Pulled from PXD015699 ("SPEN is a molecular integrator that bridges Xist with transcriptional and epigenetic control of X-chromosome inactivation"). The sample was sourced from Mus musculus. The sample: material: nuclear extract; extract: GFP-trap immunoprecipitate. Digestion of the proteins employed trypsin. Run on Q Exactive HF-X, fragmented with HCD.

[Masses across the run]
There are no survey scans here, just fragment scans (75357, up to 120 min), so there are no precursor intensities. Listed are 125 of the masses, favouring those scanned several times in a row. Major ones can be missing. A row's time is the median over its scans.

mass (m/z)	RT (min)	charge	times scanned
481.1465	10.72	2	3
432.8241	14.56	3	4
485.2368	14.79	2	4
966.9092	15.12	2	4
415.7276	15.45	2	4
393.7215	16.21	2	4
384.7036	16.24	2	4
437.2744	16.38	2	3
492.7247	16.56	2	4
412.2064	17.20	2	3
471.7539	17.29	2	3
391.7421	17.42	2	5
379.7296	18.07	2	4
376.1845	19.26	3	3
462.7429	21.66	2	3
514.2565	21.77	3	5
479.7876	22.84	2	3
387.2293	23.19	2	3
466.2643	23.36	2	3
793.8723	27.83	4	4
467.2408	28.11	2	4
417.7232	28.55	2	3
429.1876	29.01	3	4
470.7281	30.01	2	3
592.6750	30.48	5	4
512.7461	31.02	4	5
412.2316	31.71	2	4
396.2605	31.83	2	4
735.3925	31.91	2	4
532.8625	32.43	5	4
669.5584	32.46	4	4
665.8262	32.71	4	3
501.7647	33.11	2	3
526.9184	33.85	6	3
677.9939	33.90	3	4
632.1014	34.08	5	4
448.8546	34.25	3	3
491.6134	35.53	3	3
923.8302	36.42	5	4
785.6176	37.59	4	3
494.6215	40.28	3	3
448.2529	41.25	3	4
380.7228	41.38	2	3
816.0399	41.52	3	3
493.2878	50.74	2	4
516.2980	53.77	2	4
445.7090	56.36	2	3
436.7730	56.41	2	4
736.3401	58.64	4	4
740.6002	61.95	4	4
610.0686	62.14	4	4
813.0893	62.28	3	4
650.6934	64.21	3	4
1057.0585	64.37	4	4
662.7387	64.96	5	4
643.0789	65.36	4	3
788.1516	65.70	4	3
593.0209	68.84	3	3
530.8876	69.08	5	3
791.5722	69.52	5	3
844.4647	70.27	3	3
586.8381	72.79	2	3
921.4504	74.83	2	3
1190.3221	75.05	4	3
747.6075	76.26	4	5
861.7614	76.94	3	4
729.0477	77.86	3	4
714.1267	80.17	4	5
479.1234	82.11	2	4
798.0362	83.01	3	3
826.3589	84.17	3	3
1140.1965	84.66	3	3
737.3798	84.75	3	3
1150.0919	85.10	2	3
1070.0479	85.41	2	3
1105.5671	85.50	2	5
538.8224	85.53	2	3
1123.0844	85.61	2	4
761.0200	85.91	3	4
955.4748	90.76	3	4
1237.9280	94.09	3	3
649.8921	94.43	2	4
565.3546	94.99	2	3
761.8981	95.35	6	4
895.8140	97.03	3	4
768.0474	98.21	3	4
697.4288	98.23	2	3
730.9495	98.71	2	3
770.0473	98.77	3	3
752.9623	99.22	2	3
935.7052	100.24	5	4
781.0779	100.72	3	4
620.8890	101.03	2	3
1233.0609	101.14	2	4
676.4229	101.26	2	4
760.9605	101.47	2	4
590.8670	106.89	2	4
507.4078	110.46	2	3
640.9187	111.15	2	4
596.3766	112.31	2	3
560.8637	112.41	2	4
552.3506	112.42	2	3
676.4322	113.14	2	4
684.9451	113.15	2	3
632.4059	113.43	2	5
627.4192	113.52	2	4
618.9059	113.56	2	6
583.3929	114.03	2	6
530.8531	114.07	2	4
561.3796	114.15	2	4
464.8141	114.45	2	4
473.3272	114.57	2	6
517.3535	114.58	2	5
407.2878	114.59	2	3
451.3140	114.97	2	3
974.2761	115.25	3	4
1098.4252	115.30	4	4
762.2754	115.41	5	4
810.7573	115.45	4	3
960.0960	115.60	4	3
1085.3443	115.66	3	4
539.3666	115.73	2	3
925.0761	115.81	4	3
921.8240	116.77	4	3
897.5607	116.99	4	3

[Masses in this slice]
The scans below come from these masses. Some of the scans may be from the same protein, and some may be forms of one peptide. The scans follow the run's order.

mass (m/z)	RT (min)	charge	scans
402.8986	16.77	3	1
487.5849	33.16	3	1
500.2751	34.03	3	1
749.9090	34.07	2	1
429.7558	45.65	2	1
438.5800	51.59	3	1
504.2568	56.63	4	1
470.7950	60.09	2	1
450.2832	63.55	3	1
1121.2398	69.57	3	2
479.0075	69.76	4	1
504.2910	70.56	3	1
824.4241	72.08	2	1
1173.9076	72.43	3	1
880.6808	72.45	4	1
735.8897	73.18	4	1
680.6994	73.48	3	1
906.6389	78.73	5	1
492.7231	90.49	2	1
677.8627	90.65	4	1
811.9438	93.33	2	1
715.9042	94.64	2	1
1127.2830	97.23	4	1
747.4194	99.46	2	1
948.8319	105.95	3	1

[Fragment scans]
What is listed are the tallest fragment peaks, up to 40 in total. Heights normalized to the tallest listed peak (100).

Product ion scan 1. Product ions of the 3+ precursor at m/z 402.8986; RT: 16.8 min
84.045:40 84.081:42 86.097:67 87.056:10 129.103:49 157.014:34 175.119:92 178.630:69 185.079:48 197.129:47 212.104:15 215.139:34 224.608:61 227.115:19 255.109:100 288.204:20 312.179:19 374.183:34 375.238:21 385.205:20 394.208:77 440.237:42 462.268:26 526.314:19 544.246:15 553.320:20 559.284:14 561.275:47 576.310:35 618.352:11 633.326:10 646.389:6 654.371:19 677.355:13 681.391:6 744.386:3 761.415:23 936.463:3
Candidate peptides:
  LRQQQLQHR	tentative, 50%
  LRQQQIQHR	tentative, 50%
From: Histone lysine acetyltransferase CREBBP (Crebbp, P45481) (or a close relative)
Explained peaks for the first candidate: 175.119 [y1], 86.097 [L/I immonium], 440.237 [y3], 84.045 [Q-NH3 immonium], 553.320 [y4], 654.371 [b5], 312.179 [y2], 526.314 [b4], 681.391 [y5]

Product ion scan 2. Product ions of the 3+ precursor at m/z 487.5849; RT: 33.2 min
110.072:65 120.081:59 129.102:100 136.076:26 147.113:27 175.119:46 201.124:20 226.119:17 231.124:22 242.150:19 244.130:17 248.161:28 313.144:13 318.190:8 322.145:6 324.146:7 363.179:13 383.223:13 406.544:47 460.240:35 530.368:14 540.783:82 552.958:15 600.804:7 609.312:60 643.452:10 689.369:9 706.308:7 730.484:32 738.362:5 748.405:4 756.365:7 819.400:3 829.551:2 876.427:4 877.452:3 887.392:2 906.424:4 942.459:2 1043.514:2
Candidate peptides:
  DKHWEFSSLRR	fairly confident, 85%
From: Histone lysine acetyltransferase CREBBP (Crebbp, P45481)
Explained peaks: 540.783 [y8 2+], 110.072 [H immonium], 609.312 [y9 2+], 120.081 [F immonium], 406.544 [y9 3+], 175.119 [y1], 201.124 [SL internal], 226.119 [b2-H2O], 244.130 [b2], 383.223 [y6 2+], 363.179 [b3-H2O], 324.146 [HW internal], 600.804 [y9-NH3 2+], 748.405 [y6-NH3], 877.452 [y7-NH3]
Further peaks fit a co-eluting peptide: SGVSLAALKK/2 at m/z 487.31, with 147.113 [y1], 530.368 [y5], 643.452 [y6], 730.484 [y7], 829.551 [y8]

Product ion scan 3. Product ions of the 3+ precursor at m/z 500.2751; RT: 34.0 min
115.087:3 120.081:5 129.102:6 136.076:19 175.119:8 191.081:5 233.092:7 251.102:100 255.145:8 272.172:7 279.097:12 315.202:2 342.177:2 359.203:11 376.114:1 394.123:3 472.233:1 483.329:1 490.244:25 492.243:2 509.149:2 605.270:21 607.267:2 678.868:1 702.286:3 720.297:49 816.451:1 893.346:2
Candidate peptides:
  AAEVESVKEQLPAK	tentative, 60%
From: Microtubule-associated protein 4 (Map4, P27546), if the peptide is right
Explained peaks: 129.102 [y1-H2O], 115.087 [a2], 315.202 [y3], 472.233 [b9 2+], 678.868 [y12 2+]
Further peaks fit a co-eluting peptide: DYDDMSPR/2 at m/z 499.70, with 175.119 [y1], 272.172 [y2], 279.097 [b2], 359.203 [y3], 394.123 [b3], 490.244 [y4], 509.149 [b4], 605.270 [y5], 720.297 [y6]

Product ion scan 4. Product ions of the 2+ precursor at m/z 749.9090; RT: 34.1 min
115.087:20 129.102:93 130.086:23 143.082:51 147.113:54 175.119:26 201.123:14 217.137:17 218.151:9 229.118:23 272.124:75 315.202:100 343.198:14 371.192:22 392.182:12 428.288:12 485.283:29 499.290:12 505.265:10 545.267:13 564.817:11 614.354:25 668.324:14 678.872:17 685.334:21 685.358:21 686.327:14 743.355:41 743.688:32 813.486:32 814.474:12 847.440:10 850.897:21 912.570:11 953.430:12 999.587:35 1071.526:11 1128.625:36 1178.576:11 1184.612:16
Candidate peptides:
  AAEVESVKEQLPAK	confident, 99%
From: Microtubule-associated protein 4 (Map4, P27546)
Explained peaks: 315.202 [y3], 129.102 [y1-H2O], 272.124 [b3], 147.113 [y1], 143.082 [b2], 1128.625 [y10], 999.587 [y9], 813.486 [y7], 614.354 [y11 2+], 130.086 [y1-NH3], 229.118 [EV internal], 371.192 [b4], 115.087 [a2], 678.872 [y12 2+], 1184.612 [b11], 201.123 [y2-NH3], 343.198 [a4], 668.324 [b7-H2O], 686.327 [b7], 428.288 [y4], 499.290 [KEQL internal], 1071.526 [b10], 564.817 [y10 2+], 218.151 [y2]

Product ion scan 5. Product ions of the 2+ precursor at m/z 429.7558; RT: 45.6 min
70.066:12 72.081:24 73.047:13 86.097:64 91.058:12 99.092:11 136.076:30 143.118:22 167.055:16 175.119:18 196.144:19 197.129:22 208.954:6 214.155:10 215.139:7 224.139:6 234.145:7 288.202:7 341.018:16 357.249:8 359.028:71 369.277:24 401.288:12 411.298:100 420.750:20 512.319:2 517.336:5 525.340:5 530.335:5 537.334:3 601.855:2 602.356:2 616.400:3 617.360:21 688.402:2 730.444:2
Candidate peptides:
  QLSELLR	confident, 98%
From: Histone lysine acetyltransferase CREBBP (Crebbp, P45481) (or a close relative)
Explained peaks: 86.097 [L/I immonium], 617.360 [y5], 420.750 [precursor-H2O 2+], 175.119 [y1], 401.288 [y3], 214.155 [a2], 288.202 [y2], 224.139 [b2-H2O], 530.335 [y4], 512.319 [y4-H2O], 730.444 [y6]

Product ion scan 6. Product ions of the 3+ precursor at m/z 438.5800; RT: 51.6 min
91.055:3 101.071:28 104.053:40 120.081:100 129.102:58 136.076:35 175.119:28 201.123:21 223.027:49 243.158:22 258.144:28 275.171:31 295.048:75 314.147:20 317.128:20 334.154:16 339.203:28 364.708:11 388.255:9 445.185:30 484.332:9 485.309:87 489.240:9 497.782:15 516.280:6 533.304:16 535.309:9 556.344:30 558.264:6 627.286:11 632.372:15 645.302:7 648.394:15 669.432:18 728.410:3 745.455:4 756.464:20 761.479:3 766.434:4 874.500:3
Candidate peptides:
  MGQQISLAPIQK	confident, 99%
From: CDK-activating kinase assembly factor MAT1 (Mnat1, P51949)
Explained peaks: 485.309 [y4], 129.102 [y1-H2O], 104.053 [M immonium], 275.171 [y2], 445.185 [b4], 556.344 [y5], 258.144 [y2-NH3], 101.071 [Q immonium], 339.203 [PIQ internal], 243.158 [y4 2+], 314.147 [GQQ internal], 317.128 [b3], 756.464 [y7], 669.432 [y6], 627.286 [b6-H2O], 388.255 [y3], 645.302 [b6], 558.264 [b5]

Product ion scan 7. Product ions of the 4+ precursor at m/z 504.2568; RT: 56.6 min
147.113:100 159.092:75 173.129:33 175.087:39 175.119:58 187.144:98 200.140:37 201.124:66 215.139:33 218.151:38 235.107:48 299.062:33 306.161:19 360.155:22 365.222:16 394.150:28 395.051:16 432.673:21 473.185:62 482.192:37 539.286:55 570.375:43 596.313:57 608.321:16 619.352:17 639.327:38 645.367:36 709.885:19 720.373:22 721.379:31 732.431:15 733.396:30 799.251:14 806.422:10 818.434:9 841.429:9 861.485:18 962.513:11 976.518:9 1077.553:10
Candidate peptides:
  FWDFELVTDKNSTQKR	confident, 99%
From: WD repeat-containing protein 3 (Wdr3, Q8BHB4)
Explained peaks: 159.092 [W immonium], 175.119 [y1], 539.286 [y9 2+], 645.367 [y11 2+], 733.396 [y6], 306.161 [a2], 709.885 [y12 2+], 861.485 [y7], 619.352 [y5], 976.518 [y8]

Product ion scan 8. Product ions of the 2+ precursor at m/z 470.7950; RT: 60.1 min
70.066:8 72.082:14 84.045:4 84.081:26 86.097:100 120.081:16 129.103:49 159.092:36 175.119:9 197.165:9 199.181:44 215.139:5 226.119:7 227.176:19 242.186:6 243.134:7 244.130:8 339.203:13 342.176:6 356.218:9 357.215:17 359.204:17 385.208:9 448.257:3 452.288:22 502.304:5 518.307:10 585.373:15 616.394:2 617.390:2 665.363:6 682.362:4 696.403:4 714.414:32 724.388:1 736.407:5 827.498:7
Candidate peptides:
  ILELLPSR	confident, 99%
From: rRNA methyltransferase 2, mitochondrial (Mrm2, Q9CPY0)
Explained peaks: 86.097 [L/I immonium], 199.181 [a2], 714.414 [y6], 227.176 [b2], 359.204 [y3], 585.373 [y5], 175.119 [y1], 356.218 [b3], 70.066 [P immonium], 827.498 [y7], 243.134 [LE internal], 342.176 [y3-NH3], 215.139 [LE-CO internal], 696.403 [y6-H2O], 84.045 [E-H2O immonium]

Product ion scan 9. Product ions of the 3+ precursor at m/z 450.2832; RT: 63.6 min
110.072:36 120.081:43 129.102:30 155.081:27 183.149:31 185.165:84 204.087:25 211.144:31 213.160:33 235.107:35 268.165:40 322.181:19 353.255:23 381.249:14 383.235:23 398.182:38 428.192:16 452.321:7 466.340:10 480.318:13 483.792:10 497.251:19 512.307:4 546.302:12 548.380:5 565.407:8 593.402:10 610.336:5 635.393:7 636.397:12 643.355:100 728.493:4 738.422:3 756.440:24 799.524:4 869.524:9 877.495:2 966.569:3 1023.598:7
Candidate peptides:
  VLLGPLLPYHVK	confident, 99%
From: HAUS augmin-like complex subunit 5 (Haus5, Q9D786)
Explained peaks: 643.355 [y5], 185.165 [a2], 268.165 [LGP internal], 398.182 [PYH internal], 110.072 [H immonium], 213.160 [b2], 183.149 [PL-CO internal], 211.144 [PL internal], 129.102 [y1-H2O], 155.081 [GP internal], 756.440 [y6], 497.251 [PYHV internal], 322.181 [y5 2+], 381.249 [LLGP internal], 480.318 [b5], 546.302 [y4], 593.402 [b6], 483.792 [y8 2+], 869.524 [y7], 565.407 [a6], 452.321 [a5], 1023.598 [y9], 512.307 [y9 2+], 966.569 [y8]

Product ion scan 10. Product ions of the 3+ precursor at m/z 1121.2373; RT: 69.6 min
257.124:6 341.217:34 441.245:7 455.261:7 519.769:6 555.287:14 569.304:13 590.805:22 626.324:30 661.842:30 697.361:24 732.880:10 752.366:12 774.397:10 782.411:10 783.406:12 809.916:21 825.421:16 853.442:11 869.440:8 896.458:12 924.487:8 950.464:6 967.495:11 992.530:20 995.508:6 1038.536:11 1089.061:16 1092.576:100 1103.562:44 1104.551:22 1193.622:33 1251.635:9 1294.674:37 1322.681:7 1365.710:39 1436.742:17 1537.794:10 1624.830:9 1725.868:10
Candidate peptides:
  LAQQQANAAAAAAAAAATATSTAATTPAAAAQQNPPK	confident, 99%
From: F-box-like/WD repeat-containing protein TBL1X (Tbl1x, Q9QXE7)
Explained peaks: 1092.576 [y11], 1365.710 [y14], 1294.674 [y13], 341.217 [y3], 1193.622 [y12], 1436.742 [y15], 825.421 [b8], 569.304 [b5], 896.458 [b9], 1038.536 [b11], 967.495 [b10], 1537.794 [y16], 782.411 [y7], 1725.868 [y18], 1624.830 [y17], 1251.635 [b14], 924.487 [y9], 455.261 [y4], 1322.681 [b15], 441.245 [b4], 950.464 [b10-NH3], 257.124 [QQ internal]

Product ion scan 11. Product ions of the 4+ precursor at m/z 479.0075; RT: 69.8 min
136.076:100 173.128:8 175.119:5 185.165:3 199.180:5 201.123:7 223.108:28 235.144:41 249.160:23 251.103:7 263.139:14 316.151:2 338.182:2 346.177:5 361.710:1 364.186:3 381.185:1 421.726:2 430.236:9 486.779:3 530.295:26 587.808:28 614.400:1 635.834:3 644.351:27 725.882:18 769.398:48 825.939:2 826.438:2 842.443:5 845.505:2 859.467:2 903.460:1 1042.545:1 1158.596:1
Candidate peptides:
  VYISYLDSIHFFRPR	confident, 99%
From: Histone lysine acetyltransferase CREBBP (Crebbp, P45481)
Explained peaks: 136.076 [Y immonium], 769.398 [y12 2+], 235.144 [a2], 587.808 [y9 2+], 223.108 [SY-CO internal], 644.351 [y10 2+], 530.295 [y8 2+], 725.882 [y11 2+], 263.139 [b2], 430.236 [y6 2+], 173.128 [IS-CO internal], 251.103 [SY internal], 201.123 [IS internal], 346.177 [YIS-H2O internal], 175.119 [y1], 842.443 [y6-NH3], 635.834 [y10-NH3 2+], 364.186 [YIS internal], 486.779 [y7 2+], 826.438 [y13 2+ M+1], 421.726 [y6-NH3 2+], 859.467 [y6], 825.939 [y13 2+], 316.151 [LDS internal], 338.182 [SIH internal], 361.710 [y5 2+]

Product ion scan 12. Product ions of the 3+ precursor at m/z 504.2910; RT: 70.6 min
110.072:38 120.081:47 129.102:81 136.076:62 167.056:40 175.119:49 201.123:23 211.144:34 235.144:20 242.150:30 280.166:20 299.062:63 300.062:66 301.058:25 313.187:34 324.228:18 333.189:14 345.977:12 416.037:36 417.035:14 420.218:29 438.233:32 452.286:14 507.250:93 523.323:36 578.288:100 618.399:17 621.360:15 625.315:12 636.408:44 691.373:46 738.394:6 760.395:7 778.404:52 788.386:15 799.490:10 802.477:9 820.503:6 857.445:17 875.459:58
Candidate peptides:
  QLAPLLPSLASSASR	confident, 99%
From: Heterogeneous nuclear ribonucleoprotein D-like (Hnrnpdl, D3YTQ3)
Explained peaks: 578.288 [y6], 507.250 [y5], 875.459 [y9], 778.404 [y8], 175.119 [y1], 691.373 [y7], 636.408 [b6], 523.323 [b5], 313.187 [b3], 211.144 [PL internal], 438.233 [y9 2+], 242.150 [b2], 420.218 [y4], 201.123 [SL internal], 324.228 [PLL internal], 857.445 [y9-H2O], 618.399 [b6-H2O], 333.189 [y3], 802.477 [b8-H2O], 760.395 [y8-H2O]

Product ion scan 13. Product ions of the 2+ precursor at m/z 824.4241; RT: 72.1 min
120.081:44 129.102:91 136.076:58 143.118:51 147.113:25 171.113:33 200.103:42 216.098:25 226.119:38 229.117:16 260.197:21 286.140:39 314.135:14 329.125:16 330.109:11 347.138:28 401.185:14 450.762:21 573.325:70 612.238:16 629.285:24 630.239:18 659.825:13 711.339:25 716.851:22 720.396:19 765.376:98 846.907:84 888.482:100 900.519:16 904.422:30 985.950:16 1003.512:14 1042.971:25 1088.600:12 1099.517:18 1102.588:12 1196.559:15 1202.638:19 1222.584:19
Candidate peptides:
  QSMVNSLPAFPTDIK	confident, 99%
From: Histone lysine acetyltransferase CREBBP (Crebbp, P45481)
Explained peaks: 888.482 [y8], 129.102 [y1-H2O], 573.325 [y5], 120.081 [F immonium], 347.138 [b3], 216.098 [b2], 147.113 [y1], 260.197 [y2], 720.396 [y6], 1202.638 [y11], 329.125 [b3-H2O], 314.135 [PTD internal], 1088.600 [y10], 330.109 [b3-NH3]

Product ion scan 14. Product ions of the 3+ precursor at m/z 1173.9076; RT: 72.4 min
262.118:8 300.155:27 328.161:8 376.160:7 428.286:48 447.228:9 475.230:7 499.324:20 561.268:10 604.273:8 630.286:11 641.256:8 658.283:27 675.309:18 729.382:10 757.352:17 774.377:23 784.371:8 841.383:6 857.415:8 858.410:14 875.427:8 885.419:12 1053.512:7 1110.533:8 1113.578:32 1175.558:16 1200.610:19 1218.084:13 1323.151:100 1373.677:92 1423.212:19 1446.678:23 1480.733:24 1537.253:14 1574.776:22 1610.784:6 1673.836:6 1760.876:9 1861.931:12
Candidate peptides:
  VAEFNNVTPLSEEEVTSVKDMSPSAETEAPLAK	confident, 99%
From: Microtubule-associated protein 4 (Map4, P27546)
Explained peaks: 1323.151 [y25 2+], 1373.677 [y26 2+], 428.286 [y4], 1113.578 [y11], 658.283 [b6-NH3], 300.155 [b3], 774.377 [b7], 1446.678 [y14], 1574.776 [y15], 499.324 [y5], 1423.212 [y27 2+], 1200.610 [y12], 675.309 [b6], 757.352 [b7-NH3], 1537.253 [y29 2+], 858.410 [b8-NH3], 1218.084 [y23 2+], 1861.931 [y18], 561.268 [b5], 1760.876 [y17], 447.228 [b4], 875.427 [b8], 328.161 [NNV internal], 857.415 [b8-H2O], 262.118 [FN internal], 376.160 [FNN internal], 475.230 [FNNV internal], 1673.836 [y16], 1610.784 [y30 2+]

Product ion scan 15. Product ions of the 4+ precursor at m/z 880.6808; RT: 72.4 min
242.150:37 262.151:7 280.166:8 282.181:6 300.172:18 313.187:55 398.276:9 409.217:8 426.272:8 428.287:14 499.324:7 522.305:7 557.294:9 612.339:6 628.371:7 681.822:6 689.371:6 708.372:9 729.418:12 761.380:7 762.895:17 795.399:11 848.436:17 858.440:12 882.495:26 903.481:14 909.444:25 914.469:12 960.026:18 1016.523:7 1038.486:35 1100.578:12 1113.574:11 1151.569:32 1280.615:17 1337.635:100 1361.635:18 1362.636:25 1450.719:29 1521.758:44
The same neutral mass as scan 14, in a different charge state and at about the same time. Recurring here: scan 14's y4, y5 and y11.
Candidate peptides:
  VAEFNNVTPLSEEEVTSVKDMSPSAETEAPLAK	tentative, 60%
From: Microtubule-associated protein 4 (Map4, P27546), if the peptide is right
Explained peaks: 1151.569 [b21-H2O 2+], 428.287 [y4], 729.418 [y7], 1113.574 [y11], 557.294 [y11 2+], 499.324 [y5], 1016.523 [y10], 628.371 [y6]

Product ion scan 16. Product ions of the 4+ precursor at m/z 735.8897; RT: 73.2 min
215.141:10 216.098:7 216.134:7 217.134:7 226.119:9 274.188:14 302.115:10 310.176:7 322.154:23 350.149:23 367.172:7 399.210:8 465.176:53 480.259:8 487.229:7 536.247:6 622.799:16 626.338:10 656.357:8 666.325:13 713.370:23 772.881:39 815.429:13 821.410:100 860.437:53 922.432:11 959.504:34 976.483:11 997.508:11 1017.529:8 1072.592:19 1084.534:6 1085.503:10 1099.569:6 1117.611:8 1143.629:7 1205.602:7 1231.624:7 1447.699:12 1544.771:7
Candidate peptides:
  TQHLQELFSKVPFNQALVFSNLHSR	confident, 99%
From: Probable ATP-dependent RNA helicase DDX20 (Ddx20, Q9JJY4)
Explained peaks: 860.437 [y7], 959.504 [y8], 713.370 [y6], 350.149 [b3-NH3], 1072.592 [y9], 815.429 [y14 2+], 997.508 [b8], 626.338 [y5], 480.259 [b4], 656.357 [b11 2+], 399.210 [y3], 367.172 [b3], 487.229 [PFNQ internal], 1143.629 [y10], 1084.534 [b9]

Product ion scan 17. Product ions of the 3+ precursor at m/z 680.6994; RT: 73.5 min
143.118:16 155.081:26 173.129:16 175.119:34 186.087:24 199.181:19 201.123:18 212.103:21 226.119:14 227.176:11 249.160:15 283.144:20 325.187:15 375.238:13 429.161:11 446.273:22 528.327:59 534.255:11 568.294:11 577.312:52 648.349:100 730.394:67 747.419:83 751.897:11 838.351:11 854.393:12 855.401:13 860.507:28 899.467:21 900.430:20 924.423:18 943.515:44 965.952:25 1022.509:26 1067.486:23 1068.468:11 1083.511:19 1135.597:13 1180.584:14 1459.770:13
Candidate peptides:
  VNKPEAPSEDLLVAMALSR	fairly confident, 90%
From: Structure-specific endonuclease subunit SLX4 (Slx4, Q6P1D7)
Explained peaks: 648.349 [y6], 747.419 [y7], 730.394 [y7-NH3], 577.312 [y5], 175.119 [y1], 860.507 [y8], 446.273 [y4], 199.181 [LL-CO internal], 201.123 [LS internal], 173.129 [LS-CO internal], 325.187 [b3-NH3], 1180.584 [b11], 375.238 [y3], 534.255 [b10 2+], 227.176 [LL internal], 429.161 [PSED internal]

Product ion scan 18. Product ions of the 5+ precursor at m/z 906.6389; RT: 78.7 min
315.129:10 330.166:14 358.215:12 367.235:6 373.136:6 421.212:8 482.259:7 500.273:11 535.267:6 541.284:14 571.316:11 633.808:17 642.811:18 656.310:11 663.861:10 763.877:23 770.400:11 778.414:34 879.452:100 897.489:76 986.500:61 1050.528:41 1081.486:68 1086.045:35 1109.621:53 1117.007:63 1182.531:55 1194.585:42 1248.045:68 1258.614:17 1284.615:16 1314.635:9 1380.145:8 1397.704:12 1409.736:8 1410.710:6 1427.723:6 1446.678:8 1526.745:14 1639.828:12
Candidate peptides:
  LRAENQELDQSLELMDQESEAQDVAMTQTLQSLKDTQHR	fairly confident, 90%
From: HAUS augmin-like complex subunit 5 (Haus5, Q9D786)
Explained peaks: 879.452 [y15 2+], 897.489 [y7], 986.500 [y17 2+], 1050.528 [y18 2+], 1086.045 [y19 2+], 778.414 [y13 2+], 763.877 [b13 2+], 642.811 [b11 2+], 1258.614 [y22 2+], 633.808 [b11-H2O 2+], 1284.615 [b11], 1526.745 [b13], 541.284 [y4], 330.166 [SLE internal], 1639.828 [b14], 1397.704 [b12], 656.310 [y5], 315.129 [AEN internal], 663.861 [y11 2+], 1380.145 [y24 2+], 421.212 [b7 2+], 535.267 [b9 2+], 373.136 [DQE internal]

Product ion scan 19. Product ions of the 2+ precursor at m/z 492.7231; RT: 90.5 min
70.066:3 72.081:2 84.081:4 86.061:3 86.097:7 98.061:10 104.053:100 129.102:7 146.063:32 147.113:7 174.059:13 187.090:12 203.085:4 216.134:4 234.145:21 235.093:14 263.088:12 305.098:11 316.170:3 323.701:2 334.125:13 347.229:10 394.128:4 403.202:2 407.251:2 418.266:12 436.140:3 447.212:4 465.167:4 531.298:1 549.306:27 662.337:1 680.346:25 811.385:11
Candidate peptides:
  [Acetyl]-MMMMALSK	confident, 99%
From: SWI/SNF-related matrix-associated actin-dependent regulator of chromatin subfamily B member 1 (Smarcb1, Q9Z0H3)
Explained peaks: 104.053 [M immonium], 146.063 [a1], 549.306 [y5], 680.346 [y6], 234.145 [y2], 235.093 [MM-CO internal], 174.059 [b1], 334.125 [MMA internal], 263.088 [MM internal], 418.266 [y4], 305.098 [b2], 811.385 [y7], 347.229 [y3], 129.102 [y1-H2O], 86.097 [L/I immonium], 147.113 [y1], 203.085 [MA internal], 394.128 [MMM internal], 84.081 [K-NH3 immonium], 216.134 [y2-H2O], 465.167 [MMMA internal], 447.212 [MMAL internal], 436.140 [b3], 316.170 [MAL internal], 403.202 [MALS internal], 662.337 [y6-H2O], 531.298 [y5-H2O]

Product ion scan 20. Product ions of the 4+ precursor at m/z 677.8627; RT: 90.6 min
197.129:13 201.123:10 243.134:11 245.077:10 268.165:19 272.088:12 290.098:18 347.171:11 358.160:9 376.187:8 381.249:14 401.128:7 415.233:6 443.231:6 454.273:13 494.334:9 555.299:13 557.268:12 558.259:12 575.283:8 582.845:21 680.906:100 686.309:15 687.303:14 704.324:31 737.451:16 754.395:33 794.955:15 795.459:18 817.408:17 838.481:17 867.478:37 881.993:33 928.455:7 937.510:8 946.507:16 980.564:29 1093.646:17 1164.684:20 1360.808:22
Candidate peptides:
  QAFLDELESSDLPVALLLAQHKDR	confident, 99%
From: CDK-activating kinase assembly factor MAT1 (Mnat1, P51949)
Explained peaks: 680.906 [y12 2+], 867.478 [y7], 881.993 [y16 2+], 754.395 [y6], 704.324 [b6], 980.564 [y8], 1360.808 [y12], 582.845 [y10 2+], 1164.684 [y10], 268.165 [PVA internal], 290.098 [SSD internal], 795.459 [y14 2+ M+1], 838.481 [y15 2+], 817.408 [b7], 1093.646 [y9], 737.451 [y13 2+], 946.507 [y17 2+], 794.955 [y14 2+], 686.309 [b6-H2O], 687.303 [b6-NH3], 381.249 [LPVA internal], 197.129 [PV internal], 555.299 [y4], 454.273 [y12 3+], 557.268 [b5-H2O], 272.088 [SSD-H2O internal], 558.259 [b5-NH3], 243.134 [EL internal], 347.171 [b3], 245.077 [DE internal], 358.160 [LDE internal], 494.334 [PVALL internal], 575.283 [b5], 937.510 [y17-H2O 2+], 376.187 [FLD internal], 443.231 [b4-NH3]

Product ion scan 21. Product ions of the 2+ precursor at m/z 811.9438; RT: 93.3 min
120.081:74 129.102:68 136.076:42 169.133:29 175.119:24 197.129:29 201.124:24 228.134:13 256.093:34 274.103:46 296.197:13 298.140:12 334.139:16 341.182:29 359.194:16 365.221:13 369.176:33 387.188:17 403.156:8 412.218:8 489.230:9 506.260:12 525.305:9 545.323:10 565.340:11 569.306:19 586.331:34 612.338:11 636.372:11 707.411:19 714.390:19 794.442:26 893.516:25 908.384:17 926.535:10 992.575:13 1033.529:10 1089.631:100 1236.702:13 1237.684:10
Candidate peptides:
  ADSLFPVVSAASIFAK	confident, 99%
From: Ribonuclease H2 subunit A (Rnaseh2a, Q9CWY8)
Explained peaks: 1089.631 [y11], 120.081 [F immonium], 129.102 [y1-H2O], 274.103 [b3], 256.093 [b3-H2O], 369.176 [b4-H2O], 197.129 [PV internal], 169.133 [PV-CO internal], 794.442 [y8], 893.516 [y9], 201.124 [y2-NH3], 707.411 [y7], 387.188 [b4], 359.194 [a4], 296.197 [PVV internal], 365.221 [y3], 992.575 [y10], 1236.702 [y12], 636.372 [y6], 565.340 [y5], 545.323 [y11 2+], 525.305 [PVVSAA internal]

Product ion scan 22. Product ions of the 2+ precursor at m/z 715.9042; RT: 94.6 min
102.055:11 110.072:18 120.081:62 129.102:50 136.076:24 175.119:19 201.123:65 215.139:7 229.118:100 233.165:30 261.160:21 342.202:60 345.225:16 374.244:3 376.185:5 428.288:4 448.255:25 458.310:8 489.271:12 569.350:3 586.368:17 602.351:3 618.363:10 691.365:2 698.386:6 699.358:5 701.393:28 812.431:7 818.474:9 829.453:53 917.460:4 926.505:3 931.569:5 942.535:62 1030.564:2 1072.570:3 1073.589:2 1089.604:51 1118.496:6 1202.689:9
Candidate peptides:
  DLLFLQDQLGLR	confident, 99%
From: HAUS augmin-like complex subunit 5 (Haus5, Q9D786)
Explained peaks: 229.118 [b2], 201.123 [a2], 120.081 [F immonium], 942.535 [y8], 342.202 [b3], 829.453 [y7], 1089.604 [y9], 233.165 [LF-CO internal], 701.393 [y6], 261.160 [LF internal], 175.119 [y1], 586.368 [y5], 345.225 [y3], 489.271 [b4], 1202.689 [y10], 458.310 [y4], 812.431 [y7-NH3], 374.244 [LLF internal], 1072.570 [y9-NH3], 602.351 [b5]

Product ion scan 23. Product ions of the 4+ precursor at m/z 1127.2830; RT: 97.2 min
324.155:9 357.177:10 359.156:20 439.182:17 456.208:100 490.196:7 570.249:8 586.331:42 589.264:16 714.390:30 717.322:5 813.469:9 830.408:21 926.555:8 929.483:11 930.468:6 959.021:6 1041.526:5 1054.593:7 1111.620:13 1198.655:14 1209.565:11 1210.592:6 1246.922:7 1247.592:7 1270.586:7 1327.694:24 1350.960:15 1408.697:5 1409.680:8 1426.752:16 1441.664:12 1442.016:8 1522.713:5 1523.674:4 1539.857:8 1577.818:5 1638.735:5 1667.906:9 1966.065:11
Candidate peptides:
  DIQVGNTGHSSVEDAQATMELYKLVEVEWEQHLAQNPPEN	tentative, 60%
From: Interferon-stimulated 20 kDa exonuclease-like 2 (Isg20l2, Q3U1G5), if the peptide is right
Explained peaks: 456.208 [y4], 359.156 [y3], 439.182 [y4-NH3], 1350.960 [b36 3+], 357.177 [b3], 324.155 [PPE internal], 570.249 [y5], 1522.713 [b28 2+], 1638.735 [b16]

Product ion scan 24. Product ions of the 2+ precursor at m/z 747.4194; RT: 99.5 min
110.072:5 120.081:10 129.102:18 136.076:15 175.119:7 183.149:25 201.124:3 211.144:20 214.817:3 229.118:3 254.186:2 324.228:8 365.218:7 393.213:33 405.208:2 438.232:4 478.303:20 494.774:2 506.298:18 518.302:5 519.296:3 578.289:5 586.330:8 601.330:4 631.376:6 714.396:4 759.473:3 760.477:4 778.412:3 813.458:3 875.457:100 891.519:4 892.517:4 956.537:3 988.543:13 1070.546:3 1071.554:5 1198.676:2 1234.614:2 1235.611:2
Relative to scan 12, this peptide measures about 17.03 Da lighter. The peaks in common include that scan's y1, y6, y8, y9 and y9 2+. Moved by the same mass: that scan's b5 to 506.298.
Candidate peptides:
  [Gln->pyro-Glu]-QLAPLLPSLASSASR	confident, 99%
From: Heterogeneous nuclear ribonucleoprotein D-like (Hnrnpdl, D3YTQ3)
Explained peaks: 875.457 [y9], 393.213 [b4], 183.149 [PL-CO internal], 211.144 [PL internal], 478.303 [a5], 506.298 [b5], 988.543 [y10], 324.228 [PLL internal], 175.119 [y1], 365.218 [a4], 578.289 [y6], 438.232 [y9 2+], 201.124 [SL internal], 778.412 [y8], 494.774 [y10 2+], 1198.676 [y12]

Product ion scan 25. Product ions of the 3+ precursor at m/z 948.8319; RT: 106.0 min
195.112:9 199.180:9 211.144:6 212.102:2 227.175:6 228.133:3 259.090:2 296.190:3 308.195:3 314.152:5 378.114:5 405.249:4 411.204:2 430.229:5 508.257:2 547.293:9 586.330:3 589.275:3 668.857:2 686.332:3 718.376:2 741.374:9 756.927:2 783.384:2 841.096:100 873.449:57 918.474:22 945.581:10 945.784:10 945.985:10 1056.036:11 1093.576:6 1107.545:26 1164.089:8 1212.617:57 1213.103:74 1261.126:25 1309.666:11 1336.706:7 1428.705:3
Candidate peptides:
  LLPPPICFQGPFVQVDELMEIFRR	fairly confident, 90%
From: Cleavage stimulation factor subunit 3 (Cstf3, Q99LI7)
Explained peaks: 841.096 [y21 3+], 1212.617 [y20 2+], 873.449 [y22 3+], 1107.545 [y18 2+], 1261.126 [y21 2+], 918.474 [y15 2+], 1309.666 [y22 2+], 1056.036 [y17 2+], 199.180 [a2], 547.293 [y8 2+], 1164.089 [y19 2+], 227.175 [b2], 1093.576 [y8], 314.152 [PIC internal], 405.249 [LPPP internal], 308.195 [LPP internal], 686.332 [PPICFQ internal], 296.190 [y4 2+], 589.275 [PICFQ internal], 508.257 [PPPIC internal], 411.204 [PPIC internal], 718.376 [y11 2+]

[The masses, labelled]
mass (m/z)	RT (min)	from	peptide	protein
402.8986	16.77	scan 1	LRQQQLQHR (I or L uncertain)	Crebbp (or a close relative)
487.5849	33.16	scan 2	DKHWEFSSLRR	Crebbp
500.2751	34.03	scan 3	AAEVESVKEQLPAK (uncertain)	Map4, if the peptide is right
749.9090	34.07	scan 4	AAEVESVKEQLPAK	Map4
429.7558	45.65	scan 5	QLSELLR	Crebbp (or a close relative)
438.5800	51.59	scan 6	MGQQISLAPIQK	Mnat1
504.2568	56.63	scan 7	FWDFELVTDKNSTQKR	Wdr3
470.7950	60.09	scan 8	ILELLPSR	Mrm2
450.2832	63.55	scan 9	VLLGPLLPYHVK	Haus5
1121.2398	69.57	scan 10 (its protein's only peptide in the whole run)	LAQQQANAAAAAAAAAATATSTAATTPAAAAQQNPPK	Tbl1x (rests on one peptide)
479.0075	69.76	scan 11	VYISYLDSIHFFRPR	Crebbp
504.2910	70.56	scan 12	QLAPLLPSLASSASR	Hnrnpdl
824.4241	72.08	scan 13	QSMVNSLPAFPTDIK	Crebbp
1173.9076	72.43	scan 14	VAEFNNVTPLSEEEVTSVKDMSPSAETEAPLAK	Map4
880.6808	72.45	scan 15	VAEFNNVTPLSEEEVTSVKDMSPSAETEAPLAK (uncertain)	Map4, if the peptide is right
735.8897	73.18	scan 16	TQHLQELFSKVPFNQALVFSNLHSR	Ddx20
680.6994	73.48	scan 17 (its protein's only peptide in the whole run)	VNKPEAPSEDLLVAMALSR	Slx4 (rests on one peptide)
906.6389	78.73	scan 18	LRAENQELDQSLELMDQESEAQDVAMTQTLQSLKDTQHR	Haus5
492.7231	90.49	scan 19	[Acetyl]-MMMMALSK	Smarcb1
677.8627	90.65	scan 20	QAFLDELESSDLPVALLLAQHKDR	Mnat1
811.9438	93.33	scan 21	ADSLFPVVSAASIFAK	Rnaseh2a
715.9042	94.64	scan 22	DLLFLQDQLGLR	Haus5
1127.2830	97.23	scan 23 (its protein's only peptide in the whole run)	DIQVGNTGHSSVEDAQATMELYKLVEVEWEQHLAQNPPEN (uncertain)	Isg20l2, if the peptide is right (rests on one peptide)
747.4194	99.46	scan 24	[Gln->pyro-Glu]-QLAPLLPSLASSASR	Hnrnpdl
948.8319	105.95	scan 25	LLPPPICFQGPFVQVDELMEIFRR	Cstf3

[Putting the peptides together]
- Scans 1, 2, 5, 11 and 13: 5 peptides of Histone lysine acetyltransferase CREBBP (Crebbp, P45481). These scans cover residues 68-74, 300-314, 1430-1444, 1674-1684 and 1851-1859 of its 2441 residues. 2 of the peptides could also come from a close relative.
- Scans 4 and 14: 2 peptides of Microtubule-associated protein 4 (Map4, P27546). These scans cover residues 226-239 and 496-528 of its 1125 residues. Scans 3 and 15 may belong here too.
- Scans 6 and 20: 2 peptides of CDK-activating kinase assembly factor MAT1 (Mnat1, P51949). These scans cover residues 181-204 and 229-240 of its 309 residues.
- Scans 9, 18 and 22: 3 peptides of HAUS augmin-like complex subunit 5 (Haus5, Q9D786). These scans cover residues 87-125, 457-468 and 521-532 of its 619 residues.